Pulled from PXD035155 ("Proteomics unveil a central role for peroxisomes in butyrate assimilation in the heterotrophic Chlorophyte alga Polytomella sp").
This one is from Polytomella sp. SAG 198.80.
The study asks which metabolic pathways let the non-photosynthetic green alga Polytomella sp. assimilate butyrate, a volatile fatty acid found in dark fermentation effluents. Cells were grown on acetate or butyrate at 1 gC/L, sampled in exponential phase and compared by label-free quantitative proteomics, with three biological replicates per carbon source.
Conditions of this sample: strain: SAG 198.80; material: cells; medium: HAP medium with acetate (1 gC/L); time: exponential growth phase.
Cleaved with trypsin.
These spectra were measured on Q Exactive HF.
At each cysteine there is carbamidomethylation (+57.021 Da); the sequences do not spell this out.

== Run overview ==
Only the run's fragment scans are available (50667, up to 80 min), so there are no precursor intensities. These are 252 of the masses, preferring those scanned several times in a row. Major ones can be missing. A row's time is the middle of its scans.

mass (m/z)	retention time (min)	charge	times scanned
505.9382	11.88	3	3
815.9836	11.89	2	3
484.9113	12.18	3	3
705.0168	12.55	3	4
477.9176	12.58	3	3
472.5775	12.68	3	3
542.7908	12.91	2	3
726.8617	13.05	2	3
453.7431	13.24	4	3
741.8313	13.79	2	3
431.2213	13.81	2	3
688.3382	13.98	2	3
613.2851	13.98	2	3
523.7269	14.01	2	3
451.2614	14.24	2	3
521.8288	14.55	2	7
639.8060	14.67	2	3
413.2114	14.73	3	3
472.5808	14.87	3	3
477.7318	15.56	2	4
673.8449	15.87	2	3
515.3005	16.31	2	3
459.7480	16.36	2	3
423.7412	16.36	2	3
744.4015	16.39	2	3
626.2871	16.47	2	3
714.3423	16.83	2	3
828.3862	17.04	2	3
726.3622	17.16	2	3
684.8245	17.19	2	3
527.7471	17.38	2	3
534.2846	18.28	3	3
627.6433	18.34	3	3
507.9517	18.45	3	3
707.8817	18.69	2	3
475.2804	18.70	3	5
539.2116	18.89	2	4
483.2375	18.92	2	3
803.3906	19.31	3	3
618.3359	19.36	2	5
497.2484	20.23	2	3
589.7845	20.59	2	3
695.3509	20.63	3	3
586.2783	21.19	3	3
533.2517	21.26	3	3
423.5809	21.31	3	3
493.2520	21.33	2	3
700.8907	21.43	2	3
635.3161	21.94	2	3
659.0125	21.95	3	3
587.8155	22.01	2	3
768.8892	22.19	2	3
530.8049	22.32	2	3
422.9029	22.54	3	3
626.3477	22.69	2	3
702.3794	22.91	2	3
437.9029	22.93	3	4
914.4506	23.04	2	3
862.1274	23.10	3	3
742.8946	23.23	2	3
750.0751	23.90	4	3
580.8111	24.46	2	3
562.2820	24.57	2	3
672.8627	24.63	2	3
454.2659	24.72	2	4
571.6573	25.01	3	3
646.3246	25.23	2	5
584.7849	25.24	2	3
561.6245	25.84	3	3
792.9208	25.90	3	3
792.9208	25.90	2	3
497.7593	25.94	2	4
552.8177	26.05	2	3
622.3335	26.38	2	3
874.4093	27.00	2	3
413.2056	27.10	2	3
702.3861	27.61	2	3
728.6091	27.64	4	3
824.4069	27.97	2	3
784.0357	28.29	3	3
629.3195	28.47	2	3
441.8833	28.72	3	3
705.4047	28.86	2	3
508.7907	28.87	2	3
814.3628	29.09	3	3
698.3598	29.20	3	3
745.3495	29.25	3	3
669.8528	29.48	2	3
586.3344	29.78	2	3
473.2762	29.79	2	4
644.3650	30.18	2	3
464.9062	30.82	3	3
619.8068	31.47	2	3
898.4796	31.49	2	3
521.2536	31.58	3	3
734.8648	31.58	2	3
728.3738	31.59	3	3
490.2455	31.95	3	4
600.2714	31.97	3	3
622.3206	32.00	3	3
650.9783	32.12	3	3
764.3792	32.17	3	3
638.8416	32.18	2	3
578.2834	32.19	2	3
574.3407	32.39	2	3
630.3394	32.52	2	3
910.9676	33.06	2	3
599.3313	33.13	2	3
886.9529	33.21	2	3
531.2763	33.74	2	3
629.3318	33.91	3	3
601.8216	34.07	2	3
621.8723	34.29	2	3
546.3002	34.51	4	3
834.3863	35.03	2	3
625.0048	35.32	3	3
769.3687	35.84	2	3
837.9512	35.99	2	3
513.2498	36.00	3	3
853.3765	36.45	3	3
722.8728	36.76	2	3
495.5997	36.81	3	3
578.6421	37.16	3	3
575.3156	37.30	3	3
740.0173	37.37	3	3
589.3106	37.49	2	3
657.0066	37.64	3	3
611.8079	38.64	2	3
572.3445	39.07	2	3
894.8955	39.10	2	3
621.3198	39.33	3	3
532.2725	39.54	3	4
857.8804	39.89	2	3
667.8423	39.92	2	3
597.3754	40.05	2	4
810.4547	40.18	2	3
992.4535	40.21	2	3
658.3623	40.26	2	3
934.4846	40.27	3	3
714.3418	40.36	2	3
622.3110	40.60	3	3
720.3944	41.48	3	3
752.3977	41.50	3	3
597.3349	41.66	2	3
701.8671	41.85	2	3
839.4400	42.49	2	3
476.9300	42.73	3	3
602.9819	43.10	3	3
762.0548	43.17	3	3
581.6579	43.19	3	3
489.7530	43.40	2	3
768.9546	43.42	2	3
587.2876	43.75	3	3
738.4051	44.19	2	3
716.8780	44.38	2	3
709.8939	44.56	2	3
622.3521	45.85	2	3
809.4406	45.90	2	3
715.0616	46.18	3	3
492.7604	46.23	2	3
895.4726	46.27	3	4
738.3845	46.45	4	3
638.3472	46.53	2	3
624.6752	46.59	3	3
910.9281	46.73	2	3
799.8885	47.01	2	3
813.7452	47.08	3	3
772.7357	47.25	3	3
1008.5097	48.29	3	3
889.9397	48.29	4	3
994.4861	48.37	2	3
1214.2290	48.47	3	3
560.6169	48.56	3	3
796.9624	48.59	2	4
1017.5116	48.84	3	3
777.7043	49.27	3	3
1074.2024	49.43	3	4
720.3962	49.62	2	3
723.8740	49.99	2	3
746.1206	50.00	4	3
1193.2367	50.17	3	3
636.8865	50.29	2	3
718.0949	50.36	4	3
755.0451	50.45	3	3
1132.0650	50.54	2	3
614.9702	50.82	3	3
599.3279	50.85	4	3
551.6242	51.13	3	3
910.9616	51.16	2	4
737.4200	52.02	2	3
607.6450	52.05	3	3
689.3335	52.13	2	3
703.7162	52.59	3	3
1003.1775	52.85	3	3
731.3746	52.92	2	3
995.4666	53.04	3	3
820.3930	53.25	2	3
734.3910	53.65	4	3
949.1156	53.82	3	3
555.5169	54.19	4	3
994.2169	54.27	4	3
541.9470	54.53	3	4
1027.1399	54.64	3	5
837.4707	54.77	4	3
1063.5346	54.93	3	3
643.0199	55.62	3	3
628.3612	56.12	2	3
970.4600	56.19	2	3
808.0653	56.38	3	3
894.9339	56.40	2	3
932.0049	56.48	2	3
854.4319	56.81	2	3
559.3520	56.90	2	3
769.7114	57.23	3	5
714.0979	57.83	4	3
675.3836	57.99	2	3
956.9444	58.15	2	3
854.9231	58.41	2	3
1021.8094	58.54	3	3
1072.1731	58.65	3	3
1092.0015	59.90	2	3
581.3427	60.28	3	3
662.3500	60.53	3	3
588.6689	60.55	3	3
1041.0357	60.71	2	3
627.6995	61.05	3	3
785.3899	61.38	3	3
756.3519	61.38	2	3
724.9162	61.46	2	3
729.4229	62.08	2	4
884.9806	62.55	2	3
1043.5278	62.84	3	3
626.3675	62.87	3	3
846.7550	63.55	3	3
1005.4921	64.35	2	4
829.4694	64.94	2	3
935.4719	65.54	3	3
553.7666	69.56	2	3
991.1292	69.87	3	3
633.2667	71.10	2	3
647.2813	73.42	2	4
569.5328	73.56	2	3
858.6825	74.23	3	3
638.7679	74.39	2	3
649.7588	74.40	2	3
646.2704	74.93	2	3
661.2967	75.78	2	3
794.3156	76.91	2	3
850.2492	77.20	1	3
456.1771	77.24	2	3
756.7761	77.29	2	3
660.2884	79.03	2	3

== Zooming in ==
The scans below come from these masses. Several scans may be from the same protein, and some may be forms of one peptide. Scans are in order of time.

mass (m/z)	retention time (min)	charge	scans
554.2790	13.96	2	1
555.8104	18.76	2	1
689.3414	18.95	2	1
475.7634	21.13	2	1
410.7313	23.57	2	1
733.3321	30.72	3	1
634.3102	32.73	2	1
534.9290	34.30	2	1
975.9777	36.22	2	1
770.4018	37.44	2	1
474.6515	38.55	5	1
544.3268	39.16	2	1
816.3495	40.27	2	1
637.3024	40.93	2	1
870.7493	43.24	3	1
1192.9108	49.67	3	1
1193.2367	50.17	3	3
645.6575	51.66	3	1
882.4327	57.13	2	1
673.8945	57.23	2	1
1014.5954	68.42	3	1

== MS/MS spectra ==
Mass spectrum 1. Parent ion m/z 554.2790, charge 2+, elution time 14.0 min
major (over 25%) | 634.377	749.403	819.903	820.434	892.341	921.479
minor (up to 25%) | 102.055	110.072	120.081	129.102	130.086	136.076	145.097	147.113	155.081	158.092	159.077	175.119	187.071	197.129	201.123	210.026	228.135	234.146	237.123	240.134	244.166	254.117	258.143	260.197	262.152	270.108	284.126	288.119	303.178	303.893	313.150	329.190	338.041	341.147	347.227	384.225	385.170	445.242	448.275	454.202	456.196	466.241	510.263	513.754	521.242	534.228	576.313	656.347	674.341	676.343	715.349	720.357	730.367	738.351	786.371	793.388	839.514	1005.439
Assigned peaks: 147.113 y1, 260.197 y2, 347.227 y3, 448.275 y4, 634.377 y6, 749.403 y7, 820.434 y8, 921.479 y9, 187.071 b2, 288.119 b3, 129.102 y1-H2O, 130.086 y1-NH3, 270.108 b3-H2O, 341.147 b4-H2O, 159.077 a2, 201.123 int. VT
Match: DATADSVTSLK - 99%

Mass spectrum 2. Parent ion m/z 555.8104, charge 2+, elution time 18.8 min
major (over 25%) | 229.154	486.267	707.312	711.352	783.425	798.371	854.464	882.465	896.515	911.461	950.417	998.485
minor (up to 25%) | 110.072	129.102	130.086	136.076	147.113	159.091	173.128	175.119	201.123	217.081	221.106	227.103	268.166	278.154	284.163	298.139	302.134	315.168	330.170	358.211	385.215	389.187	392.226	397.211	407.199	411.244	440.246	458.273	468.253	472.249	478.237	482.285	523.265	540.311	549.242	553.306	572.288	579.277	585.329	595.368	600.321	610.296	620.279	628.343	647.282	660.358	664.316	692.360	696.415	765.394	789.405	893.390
Assigned peaks: 229.154 y2, 358.211 b4, 486.267 b6, 882.465 b10, 468.253 b6-H2O, 765.394 b9-H2O, 458.273 a6
Match: KSAAGAPEAVPL - 60%
Likely also present: ISISTSGGSFR [z=2] - 175.119 y1, 201.123 b2, 523.265 y5, 610.296 y6, 798.371 y8, 911.461 y9, 998.485 y10

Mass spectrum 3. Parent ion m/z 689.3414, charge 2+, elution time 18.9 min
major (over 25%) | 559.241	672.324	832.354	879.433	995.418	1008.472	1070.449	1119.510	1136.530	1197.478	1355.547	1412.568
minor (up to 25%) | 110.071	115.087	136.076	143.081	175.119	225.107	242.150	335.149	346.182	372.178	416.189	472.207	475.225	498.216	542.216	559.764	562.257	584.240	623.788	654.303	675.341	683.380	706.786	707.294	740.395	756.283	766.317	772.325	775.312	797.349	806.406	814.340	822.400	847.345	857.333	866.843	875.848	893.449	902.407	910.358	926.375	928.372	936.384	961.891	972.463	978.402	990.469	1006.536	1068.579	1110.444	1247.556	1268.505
Assigned peaks: 175.119 y1, 346.182 y3, 475.225 y4, 562.257 y5, 675.341 y6, 879.433 y8, 1008.472 y9, 1136.530 y10, 242.150 b2, 990.469 y9-H2O, 1119.510 y10-NH3, 559.764 y10-H2O++, 1247.556 y11-NH3, 623.788 y11-H2O++
Match: LQQEGFLSEGNR - 99%

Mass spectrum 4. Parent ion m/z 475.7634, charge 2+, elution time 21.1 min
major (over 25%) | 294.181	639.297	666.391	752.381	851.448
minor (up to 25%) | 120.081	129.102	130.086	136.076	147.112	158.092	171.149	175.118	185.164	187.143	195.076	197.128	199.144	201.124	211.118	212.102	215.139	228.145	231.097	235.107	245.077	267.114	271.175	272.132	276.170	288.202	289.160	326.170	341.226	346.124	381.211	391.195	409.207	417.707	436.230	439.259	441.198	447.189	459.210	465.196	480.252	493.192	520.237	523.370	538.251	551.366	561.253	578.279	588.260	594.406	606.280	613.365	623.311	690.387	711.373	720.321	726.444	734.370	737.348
Assigned peaks: 147.112 y1, 294.181 y2, 409.207 y3, 538.251 y4, 639.297 y5, 752.381 y6, 851.448 y7, 199.144 b2, 129.102 y1-H2O, 130.086 y1-NH3, 276.170 y2-H2O, 391.195 y3-H2O, 520.237 y4-H2O, 734.370 y6-H2O, 171.149 a2, 187.143 int. LT-CO, 197.128 int. LT-H2O, 215.139 int. LT, 231.097 int. TE, 245.077 int. ED, 346.124 int. TED, 459.210 int. LTED, 493.192 int. TEDF, 120.081 imm F
Match: VVLTEDFK - 99%

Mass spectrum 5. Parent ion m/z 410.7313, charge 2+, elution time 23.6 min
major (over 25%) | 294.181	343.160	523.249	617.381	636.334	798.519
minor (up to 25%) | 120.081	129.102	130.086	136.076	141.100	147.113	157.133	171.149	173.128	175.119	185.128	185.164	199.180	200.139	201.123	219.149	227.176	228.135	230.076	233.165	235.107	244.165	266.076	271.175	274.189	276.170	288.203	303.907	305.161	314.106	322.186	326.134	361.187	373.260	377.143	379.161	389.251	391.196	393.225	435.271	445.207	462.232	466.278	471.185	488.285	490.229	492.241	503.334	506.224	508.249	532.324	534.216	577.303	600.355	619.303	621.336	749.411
Assigned peaks: 147.113 y1, 294.181 y2, 523.249 y4, 636.334 y5, 749.411 y6, 185.128 b2, 129.102 y1-H2O, 130.086 y1-NH3, 276.170 y2-H2O, 391.196 y3-H2O, 506.224 y4-NH3, 619.303 y5-NH3, 157.133 a2, 199.180 int. LL-CO, 200.139 int. LN-CO, 227.176 int. LL, 228.135 int. LN, 230.076 int. ND, 343.160 int. LND, 377.143 int. NDF, 490.229 int. LNDF, 120.081 imm F
Match: ALLNDFK - 95%

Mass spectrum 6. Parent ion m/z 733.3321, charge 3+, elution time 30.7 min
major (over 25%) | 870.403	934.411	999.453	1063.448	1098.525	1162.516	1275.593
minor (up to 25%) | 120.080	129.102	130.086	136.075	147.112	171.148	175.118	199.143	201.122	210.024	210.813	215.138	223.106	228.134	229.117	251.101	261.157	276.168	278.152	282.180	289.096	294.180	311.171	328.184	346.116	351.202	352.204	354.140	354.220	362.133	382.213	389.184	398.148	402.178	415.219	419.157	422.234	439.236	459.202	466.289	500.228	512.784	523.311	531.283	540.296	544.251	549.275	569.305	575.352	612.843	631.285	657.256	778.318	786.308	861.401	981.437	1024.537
Assigned peaks: 147.112 y1, 278.152 y2, 544.251 y4, 631.285 y5, 778.318 y6, 934.411 y8, 1063.448 y9, 1162.516 y10, 1275.593 y11, 199.143 b2, 328.184 b3, 415.219 b4, 129.102 y1-H2O, 130.086 y1-NH3, 389.184 y3-H2O, 870.403 y8-CH4SO, 999.453 y9-CH4SO, 1098.525 y10-CH4SO, 171.148 a2, 201.122 int. VE-CO, 223.106 int. SY-CO, 229.117 int. VE, 251.101 int. SY, 289.096 int. CQ, 346.116 int. GCQ, 354.140 int. SHE, 398.148 int. HEM, 402.178 int. CQL, 459.202 int. GCQL, 136.075 imm Y
Match: VVESYGCQLVEGVM[Oxidation]SHEMK - 99%

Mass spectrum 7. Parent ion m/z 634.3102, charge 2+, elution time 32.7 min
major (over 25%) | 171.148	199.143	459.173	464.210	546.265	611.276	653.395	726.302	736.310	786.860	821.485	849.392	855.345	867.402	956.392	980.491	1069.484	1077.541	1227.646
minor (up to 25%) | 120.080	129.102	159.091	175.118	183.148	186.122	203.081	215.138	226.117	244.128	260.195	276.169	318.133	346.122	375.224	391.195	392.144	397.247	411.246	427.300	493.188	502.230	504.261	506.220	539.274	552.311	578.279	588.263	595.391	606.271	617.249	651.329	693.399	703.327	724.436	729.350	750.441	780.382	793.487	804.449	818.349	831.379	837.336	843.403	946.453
Relative to scan 4, this peptide measures about 317.09 Da heavier. The peaks in common include scan 4's b2. Shifted by that mass: that scan's y1 to 464.210 (y3 here), y2 to 611.276 (y4 here), y3 to 726.302 (y5 here), y4 to 855.345 (y6 here), y5 to 956.392 (y7 here).
Assigned peaks: 464.210 y3, 611.276 y4, 726.302 y5, 855.345 y6, 956.392 y7, 1069.484 y8, 199.143 b2, 203.081 y1-H2O, 837.336 y6-H2O, 171.148 a2, 346.122 int. TED, 391.195 int. DFK, 392.144 int. EDF, 493.188 int. TEDF, 506.220 int. DFKD, 120.080 imm F, 159.091 imm W
Match: VVLTEDFKDW[Oxidation] - 75%

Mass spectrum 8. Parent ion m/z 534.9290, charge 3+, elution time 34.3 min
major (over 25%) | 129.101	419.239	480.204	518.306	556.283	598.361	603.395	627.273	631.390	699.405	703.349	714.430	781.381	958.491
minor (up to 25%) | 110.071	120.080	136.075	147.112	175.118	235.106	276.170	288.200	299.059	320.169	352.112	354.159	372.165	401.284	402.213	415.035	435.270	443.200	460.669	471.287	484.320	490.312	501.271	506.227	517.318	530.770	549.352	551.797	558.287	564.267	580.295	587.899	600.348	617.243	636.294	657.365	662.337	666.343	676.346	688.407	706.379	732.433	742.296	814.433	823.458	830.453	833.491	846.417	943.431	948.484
Assigned peaks: 352.112 y2, 480.204 y3, 627.273 y4, 742.296 y5, 320.169 b2, 419.239 b3, 518.306 b4, 631.390 b5, 732.433 b6, 402.213 b3-NH3, 501.271 b4-NH3, 714.430 b6-H2O, 958.491 b8-H2O, 490.312 a4, 603.395 a5, 120.080 imm F, 136.075 imm Y
Match: YRVVLTEDFKDW[Dioxidation] - 90%

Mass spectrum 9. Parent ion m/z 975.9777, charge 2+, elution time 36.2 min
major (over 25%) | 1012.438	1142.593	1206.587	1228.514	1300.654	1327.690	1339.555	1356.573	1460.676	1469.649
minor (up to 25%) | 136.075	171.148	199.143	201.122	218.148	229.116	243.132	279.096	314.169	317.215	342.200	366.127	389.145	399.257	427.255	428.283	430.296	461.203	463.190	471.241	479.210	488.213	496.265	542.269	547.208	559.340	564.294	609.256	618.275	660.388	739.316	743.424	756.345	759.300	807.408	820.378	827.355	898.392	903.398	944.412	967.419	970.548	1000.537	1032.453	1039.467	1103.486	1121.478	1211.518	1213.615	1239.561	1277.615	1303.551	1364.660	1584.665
Assigned peaks: 218.148 y2, 317.215 y3, 430.296 y4, 559.340 y5, 660.388 y6, 1206.587 y11, 1364.660 y13, 199.143 b2, 314.169 b3, 427.255 b4, 201.122 y2-NH3, 743.424 y7-CH4SO, 970.548 y9-CH4SO, 1142.593 y11-CH4SO, 171.148 a2, 399.257 a4
Match: VVDLCSAGDNLM[Oxidation]TELVAK - 90%

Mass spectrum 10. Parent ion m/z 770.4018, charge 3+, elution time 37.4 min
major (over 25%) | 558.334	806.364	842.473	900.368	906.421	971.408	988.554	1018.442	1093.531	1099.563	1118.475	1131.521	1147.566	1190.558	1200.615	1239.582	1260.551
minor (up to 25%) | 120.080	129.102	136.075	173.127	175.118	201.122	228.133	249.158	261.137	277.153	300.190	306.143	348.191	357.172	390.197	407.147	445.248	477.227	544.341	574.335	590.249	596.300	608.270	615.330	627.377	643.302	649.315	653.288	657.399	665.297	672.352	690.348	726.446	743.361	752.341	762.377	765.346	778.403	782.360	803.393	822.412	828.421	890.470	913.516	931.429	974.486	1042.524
Assigned peaks: 175.118 y1, 445.248 y4, 558.334 y5, 657.399 y6, 842.473 y8, 913.516 y9, 1099.563 y11, 1200.615 y12, 201.122 b2, 300.190 b3, 173.127 a2
Match: TVVVQEGDAPITGEAANVIQAAR - 90%

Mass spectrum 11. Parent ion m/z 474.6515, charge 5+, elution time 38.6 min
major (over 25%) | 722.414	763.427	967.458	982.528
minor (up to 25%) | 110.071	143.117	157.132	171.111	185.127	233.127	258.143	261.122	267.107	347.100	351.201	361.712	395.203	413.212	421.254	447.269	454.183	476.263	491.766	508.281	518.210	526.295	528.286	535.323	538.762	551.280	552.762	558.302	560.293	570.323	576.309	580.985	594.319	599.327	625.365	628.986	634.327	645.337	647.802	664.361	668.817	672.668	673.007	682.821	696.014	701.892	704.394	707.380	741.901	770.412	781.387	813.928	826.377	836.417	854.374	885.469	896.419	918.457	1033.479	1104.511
Assigned peaks: 413.212 y3, 526.295 y4, 625.365 y5, 722.414 y6, 361.712 y6++, 885.469 y7, 982.528 y8, 491.766 y8++, 560.293 y9++, 701.892 y12++, 770.412 y13++, 813.928 y14++, 696.014 y18+++, 171.111 b2, 967.458 b9, 258.143 y2-H2O, 395.203 y3-H2O, 508.281 y4-H2O, 704.394 y6-H2O, 143.117 a2, 157.132 int. IA-CO, 185.127 int. IA, 233.127 int. PY-CO, 261.122 int. PY, 267.107 int. HE, 347.100 int. ADC, 421.254 int. HGLL, 447.269 int. PVLH, 570.323 int. PYPVL, 576.309 int. PVLHE, 707.380 int. PYPVLH, 110.071 imm H
Match: LGIADCLSHGLLHPYPVLHEK - 99%

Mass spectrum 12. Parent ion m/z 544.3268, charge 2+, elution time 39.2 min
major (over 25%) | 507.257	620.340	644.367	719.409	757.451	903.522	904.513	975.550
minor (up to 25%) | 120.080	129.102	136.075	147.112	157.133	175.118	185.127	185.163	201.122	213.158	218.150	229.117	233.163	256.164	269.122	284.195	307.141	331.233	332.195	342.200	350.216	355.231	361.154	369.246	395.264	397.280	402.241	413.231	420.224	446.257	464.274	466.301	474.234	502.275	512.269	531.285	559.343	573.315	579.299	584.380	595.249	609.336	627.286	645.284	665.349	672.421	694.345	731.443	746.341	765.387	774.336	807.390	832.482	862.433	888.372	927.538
Assigned peaks: 147.112 y1, 307.141 y2, 420.224 y3, 507.257 y4, 620.340 y5, 719.409 y6, 903.522 y8, 185.127 b2, 256.164 b3, 369.246 b4, 129.102 y1-H2O, 157.133 a2, 185.163 int. LV-CO, 201.122 int. IS, 213.158 int. LV, 284.195 int. ALV, 361.154 int. SLC, 397.280 int. IALV, 474.234 int. ISLC
Match: AIALVISLCK - 99%
Likely also present: IAFILEQVR [z=2] - 175.118 y1, 332.195 b3, 402.241 y3, 531.285 y4, 644.367 y5, 757.451 y6, 904.513 y7, 975.550 y8

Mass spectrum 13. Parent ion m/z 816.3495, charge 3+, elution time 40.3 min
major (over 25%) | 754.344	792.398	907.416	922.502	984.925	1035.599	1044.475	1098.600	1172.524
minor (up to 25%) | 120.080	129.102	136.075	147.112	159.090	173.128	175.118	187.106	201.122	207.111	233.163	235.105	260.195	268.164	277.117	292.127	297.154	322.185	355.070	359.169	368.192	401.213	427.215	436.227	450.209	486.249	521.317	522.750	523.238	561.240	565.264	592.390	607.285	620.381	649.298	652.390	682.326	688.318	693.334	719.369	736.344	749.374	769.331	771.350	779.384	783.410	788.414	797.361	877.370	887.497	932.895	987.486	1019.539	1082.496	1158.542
Assigned peaks: 175.118 y1, 436.227 y3, 565.264 y4, 693.334 y5, 792.398 y6, 907.416 y7, 1044.475 y8, 522.750 y8++, 1172.524 y9, 769.331 y12++, 984.925 y16++, 235.105 b2, 292.127 b3, 877.370 b15++, 932.895 b16-NH3++, 207.111 a2, 120.080 imm F, 159.090 imm W
Match: SFGWSQSESFMQHDVQEFNR selected as M+1 - 98%

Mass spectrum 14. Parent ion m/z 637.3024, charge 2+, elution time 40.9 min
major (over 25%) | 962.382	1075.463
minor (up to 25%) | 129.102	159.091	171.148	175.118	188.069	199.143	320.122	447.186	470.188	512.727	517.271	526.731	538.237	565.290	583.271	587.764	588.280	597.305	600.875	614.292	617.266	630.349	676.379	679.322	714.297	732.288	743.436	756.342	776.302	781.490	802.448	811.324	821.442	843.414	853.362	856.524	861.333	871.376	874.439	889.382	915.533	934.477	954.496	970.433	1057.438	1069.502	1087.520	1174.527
Compared with scan 4, the neutral mass is about 323.08 Da heavier. The peaks in common include that scan's b2. Shifted by that mass: scan 4's y3 to 732.288 (y5 here), y4 to 861.333 (y6 here), y5 to 962.382 (y7 here), y6 to 1075.463 (y8 here), y7 to 1174.527 (y9 here).
Assigned peaks: 320.122 y2, 732.288 y5, 861.333 y6, 962.382 y7, 1075.463 y8, 538.237 y8++, 1174.527 y9, 587.764 y9++, 199.143 b2, 679.322 b6, 954.496 b8, 1069.502 b9, 1057.438 y8-H2O, 171.148 a2, 159.091 imm W
Match: VVLTEDFKDW with a sodium ion in place of a proton (+21.982 Da) (unlocalised) - 90%

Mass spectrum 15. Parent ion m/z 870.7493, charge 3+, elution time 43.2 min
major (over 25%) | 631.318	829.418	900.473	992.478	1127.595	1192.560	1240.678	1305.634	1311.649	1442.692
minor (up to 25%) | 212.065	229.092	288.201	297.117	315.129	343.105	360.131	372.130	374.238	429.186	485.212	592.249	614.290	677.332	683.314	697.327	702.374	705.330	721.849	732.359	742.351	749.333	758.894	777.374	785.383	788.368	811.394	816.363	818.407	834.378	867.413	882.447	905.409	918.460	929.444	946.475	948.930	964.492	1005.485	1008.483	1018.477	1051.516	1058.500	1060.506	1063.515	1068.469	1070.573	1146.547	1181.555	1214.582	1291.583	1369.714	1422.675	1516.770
Assigned peaks: 374.238 y3, 631.318 y5, 732.359 y6, 829.418 y7, 992.478 y8, 1063.515 y9, 1192.560 y10, 1305.634 y11, 1442.692 y12, 721.849 y12++, 867.413 y14++, 1005.485 y16++, 229.092 b2, 360.131 b3, 614.290 y5-NH3, 777.374 y13-NH3++, 1060.506 y17-H2O++, 212.065 b2-NH3, 343.105 b3-NH3, 697.327 b6-NH3, 372.130 int. PCN, 429.186 int. YQH, 485.212 int. PCNL, 592.249 int. YYQH, 683.314 int. PTPCNL
Match: NNMLQLYYQHIEAYPTPCNLK - 99%

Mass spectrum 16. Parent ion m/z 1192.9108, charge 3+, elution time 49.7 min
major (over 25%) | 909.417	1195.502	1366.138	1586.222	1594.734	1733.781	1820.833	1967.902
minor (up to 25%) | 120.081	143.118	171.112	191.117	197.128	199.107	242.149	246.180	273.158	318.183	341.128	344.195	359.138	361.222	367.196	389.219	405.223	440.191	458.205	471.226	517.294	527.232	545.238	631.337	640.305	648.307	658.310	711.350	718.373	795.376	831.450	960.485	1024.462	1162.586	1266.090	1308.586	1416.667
Assigned peaks: 246.180 y2, 517.294 y5, 631.337 y6, 718.373 y7, 831.450 y8, 960.485 y9, 1162.586 y11, 1733.781 y16, 1820.833 y17, 1967.902 y18, 1266.090 y24++, 1366.138 y26++, 1594.734 y30++, 171.112 b2, 242.149 b3, 389.219 b4, 1586.222 y30-NH3++, 143.118 a2, 361.222 a4, 199.107 int. PT, 341.128 int. PTC-H2O, 359.138 int. PTC, 458.205 int. PTCV, 545.238 int. PTCVS, 120.081 imm F
Match: GIAFPTCVSINGVVGHFSPTEEDTTELSNGDVVK - 90%

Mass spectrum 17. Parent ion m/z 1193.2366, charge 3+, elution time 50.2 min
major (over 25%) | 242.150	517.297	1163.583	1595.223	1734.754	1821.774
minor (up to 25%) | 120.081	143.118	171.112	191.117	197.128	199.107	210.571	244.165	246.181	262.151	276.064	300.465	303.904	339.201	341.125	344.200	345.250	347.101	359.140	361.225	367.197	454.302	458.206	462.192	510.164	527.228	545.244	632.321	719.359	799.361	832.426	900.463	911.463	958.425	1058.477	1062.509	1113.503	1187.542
Compared with scan 16, this peptide measures about 0.98 Da heavier. Recurring here: that scan's b2, b3, y2 and y5. Shifted by that mass, divided by the ion's charge: that scan's y6 to 632.321, y7 to 719.359, y8 to 832.426, y11 to 1163.583, y30++ to 1595.223.
Assigned peaks: 246.181 y2, 345.250 y3, 517.297 y5, 632.321 y6, 719.359 y7, 832.426 y8, 1163.583 y11, 1595.223 y30++, 171.112 b2, 242.150 b3, 143.118 a2, 1187.542 precursor-NH3+++, 199.107 int. PT, 341.125 int. PTC-H2O, 359.140 int. PTC, 458.206 int. PTCV, 120.081 imm F
Match: GIAFPTCVSINGVVGHFSPTEEDTTELSN[Deamidated]GDVVK - 90%

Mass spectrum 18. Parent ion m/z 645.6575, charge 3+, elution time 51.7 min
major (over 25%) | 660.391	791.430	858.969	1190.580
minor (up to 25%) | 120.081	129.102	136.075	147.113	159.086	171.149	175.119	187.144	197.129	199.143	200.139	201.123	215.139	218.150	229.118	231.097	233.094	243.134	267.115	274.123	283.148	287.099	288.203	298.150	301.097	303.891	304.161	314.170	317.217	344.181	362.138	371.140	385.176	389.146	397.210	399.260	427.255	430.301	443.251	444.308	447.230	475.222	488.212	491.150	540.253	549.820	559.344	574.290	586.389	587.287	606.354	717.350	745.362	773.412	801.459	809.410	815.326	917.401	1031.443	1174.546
Relative to scan 9, the neutral mass is about 15.99 Da lighter. The peaks in common include scan 9's b2, b3, b4, y2, y3, y4, y5 and y6.
Assigned peaks: 147.113 y1, 218.150 y2, 317.217 y3, 430.301 y4, 559.344 y5, 660.391 y6, 791.430 y7, 199.143 b2, 314.170 b3, 427.255 b4, 587.287 b5, 917.401 b9, 1031.443 b10, 129.102 y1-H2O, 200.139 y2-H2O, 201.123 y2-NH3, 171.149 a2, 399.260 a4, 215.139 int. EL-CO, 229.118 int. DL, 231.097 int. TE, 233.094 int. MT, 243.134 int. EL, 274.123 int. LC, 287.099 int. GDN, 344.181 int. TEL, 362.138 int. MTE, 389.146 int. DLC, 443.251 int. TELV, 475.222 int. LMTE
Match: VVDLCSAGDNLMTELVAK - 99%

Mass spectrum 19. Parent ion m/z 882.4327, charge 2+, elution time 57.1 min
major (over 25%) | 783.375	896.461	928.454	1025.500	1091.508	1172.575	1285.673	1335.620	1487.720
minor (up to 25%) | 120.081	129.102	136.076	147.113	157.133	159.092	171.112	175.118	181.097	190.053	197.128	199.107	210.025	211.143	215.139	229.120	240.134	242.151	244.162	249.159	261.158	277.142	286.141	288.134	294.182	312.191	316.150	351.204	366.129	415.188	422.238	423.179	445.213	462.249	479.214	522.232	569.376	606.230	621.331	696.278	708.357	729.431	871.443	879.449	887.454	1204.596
Assigned peaks: 175.118 y1, 462.249 y3, 783.375 y6, 896.461 y7, 1025.500 y8, 1172.575 y9, 1285.673 y10, 1487.720 y12, 479.214 b4, 445.213 y3-NH3, 708.357 y5-H2O, 879.449 y7-NH3, 249.159 a2, 171.112 int. IG, 229.120 int. DL, 261.158 int. LF, 288.134 int. TW, 316.150 int. SDL, 366.129 int. YSD, 120.081 imm F, 136.076 imm Y, 159.092 imm W
Match: LYSDLFEIGTYTWR - 99%

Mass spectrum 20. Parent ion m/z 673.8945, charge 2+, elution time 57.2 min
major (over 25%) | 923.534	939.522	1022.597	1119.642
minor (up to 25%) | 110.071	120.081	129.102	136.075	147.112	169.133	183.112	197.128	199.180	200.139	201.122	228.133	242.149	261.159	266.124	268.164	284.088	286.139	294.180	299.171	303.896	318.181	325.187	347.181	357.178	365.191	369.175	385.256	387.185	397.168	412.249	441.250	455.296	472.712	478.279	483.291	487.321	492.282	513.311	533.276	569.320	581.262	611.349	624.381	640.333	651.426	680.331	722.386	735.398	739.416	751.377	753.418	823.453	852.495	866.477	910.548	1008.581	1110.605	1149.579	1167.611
Assigned peaks: 147.112 y1, 294.180 y2, 441.250 y3, 611.349 y5, 739.416 y6, 852.495 y7, 923.534 y8, 1022.597 y9, 1119.642 y10, 228.133 b2, 325.187 b3, 129.102 y1-H2O, 722.386 y6-NH3, 200.139 a2, 169.133 int. PV-CO, 197.128 int. PV, 242.149 int. LQ, 261.159 int. LF, 268.164 int. PVA, 299.171 int. LQG, 318.181 int. GLF, 120.081 imm F
Match: NLPVALQGLFFK - 99%

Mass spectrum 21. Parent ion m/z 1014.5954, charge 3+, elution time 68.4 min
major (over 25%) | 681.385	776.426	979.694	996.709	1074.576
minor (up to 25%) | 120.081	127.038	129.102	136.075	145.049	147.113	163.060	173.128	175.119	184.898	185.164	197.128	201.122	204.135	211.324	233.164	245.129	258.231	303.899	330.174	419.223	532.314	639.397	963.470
Assigned peaks: 147.113 y1, 204.135 y2, 419.223 y4, 532.314 y5, 776.426 y7, 1074.576 y10, 201.122 b2, 639.397 b13++, 129.102 y1-H2O, 173.128 a2, 245.129 int. PF, 120.081 imm F
Match: SIPDKGIGILAVLLFFIGLGLQPFLSQGK - 90%

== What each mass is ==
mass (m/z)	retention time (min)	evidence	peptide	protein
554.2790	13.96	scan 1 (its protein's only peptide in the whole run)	DATADSVTSLK	Calcineurin-like phosphoesterase domain-containing protein (A0A7S0YK49) (rests on one peptide)
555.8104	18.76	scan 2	KSAAGAPEAVPL (uncertain)	Peptidase M24 domain-containing protein (A0A7S0V915), if the peptide is right
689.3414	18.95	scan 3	LQQEGFLSEGNR	Ubiquitin carboxyl-terminal hydrolase (A0A7S0YLX2)
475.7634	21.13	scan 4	VVLTEDFK	Enoyl reductase (ER) domain-containing protein (A0A7S0VAU5)
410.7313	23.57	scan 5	ALLNDFK	Peptidase M24 domain-containing protein (A0A7S0V915)
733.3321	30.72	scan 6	VVESYGCQLVEGVM[Oxidation]SHEMK	Peptidase M24 domain-containing protein (A0A7S0V915)
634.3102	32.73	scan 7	VVLTEDFKDW[Oxidation] (uncertain)	Enoyl reductase (ER) domain-containing protein (A0A7S0VAU5), if the peptide is right
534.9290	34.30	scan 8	YRVVLTEDFKDW[Dioxidation]	Enoyl reductase (ER) domain-containing protein (A0A7S0VAU5)
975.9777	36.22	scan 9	VVDLCSAGDNLM[Oxidation]TELVAK	Peptidase M24 domain-containing protein (A0A7S0V915)
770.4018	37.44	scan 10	TVVVQEGDAPITGEAANVIQAAR	Peptidase M24 domain-containing protein (A0A7S0V915)
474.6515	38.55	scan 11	LGIADCLSHGLLHPYPVLHEK	Peptidase M24 domain-containing protein (A0A7S0V915)
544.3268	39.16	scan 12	AIALVISLCK	Peptidase M24 domain-containing protein (A0A7S0V915)
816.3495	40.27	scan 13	SFGWSQSESFMQHDVQEFNR selected as M+1	Ubiquitin carboxyl-terminal hydrolase (A0A7S0YLX2)
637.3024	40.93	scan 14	VVLTEDFKDW, carrying a sodium ion in place of a proton (+21.982 Da) at an undetermined site	Enoyl reductase (ER) domain-containing protein (A0A7S0VAU5)
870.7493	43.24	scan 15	NNMLQLYYQHIEAYPTPCNLK	cob
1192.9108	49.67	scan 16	GIAFPTCVSINGVVGHFSPTEEDTTELSNGDVVK	Peptidase M24 domain-containing protein (A0A7S0V915)
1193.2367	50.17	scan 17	GIAFPTCVSINGVVGHFSPTEEDTTELSN[Deamidated]GDVVK	Peptidase M24 domain-containing protein (A0A7S0V915)
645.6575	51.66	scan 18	VVDLCSAGDNLMTELVAK	Peptidase M24 domain-containing protein (A0A7S0V915)
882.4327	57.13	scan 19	LYSDLFEIGTYTWR	Ubiquitin carboxyl-terminal hydrolase (A0A7S0YLX2)
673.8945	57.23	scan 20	NLPVALQGLFFK	Ubiquitin carboxyl-terminal hydrolase (A0A7S0YLX2)
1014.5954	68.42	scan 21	SIPDKGIGILAVLLFFIGLGLQPFLSQGK	cob

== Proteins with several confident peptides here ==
- Scans 3, 13, 19 and 20: 4 peptides of Ubiquitin carboxyl-terminal hydrolase (PPAR00522_LOCUS16392, A0A7S0YLX2, Polytomella parva). These scans cover residues 121-134, 214-225, 293-304 and 320-339 of its 666 residues.
- Scans 4, 8 and 14: 3 peptides of Enoyl reductase (ER) domain-containing protein (PPAR00522_LOCUS15430, A0A7S0VAU5, Polytomella parva). These scans cover residues 414-425 of its 425 residues. Scan 7 may belong here too.
- Scans 5, 6, 9, 10, 11, 12, 16, 17 and 18: 7 peptides of Peptidase M24 domain-containing protein (PPAR00522_LOCUS16240, A0A7S0V915, Polytomella parva). These scans cover residues 34-43, 48-65, 75-108, 125-147, 173-191, 281-287 and 298-318 of its 388 residues. Scan 2 may belong here too.
- Scans 15 and 21: 2 peptides of Cytochrome b (cob, Q8LYW3, Polytomella parva). These scans cover residues 7-27 and 283-311 of its 370 residues.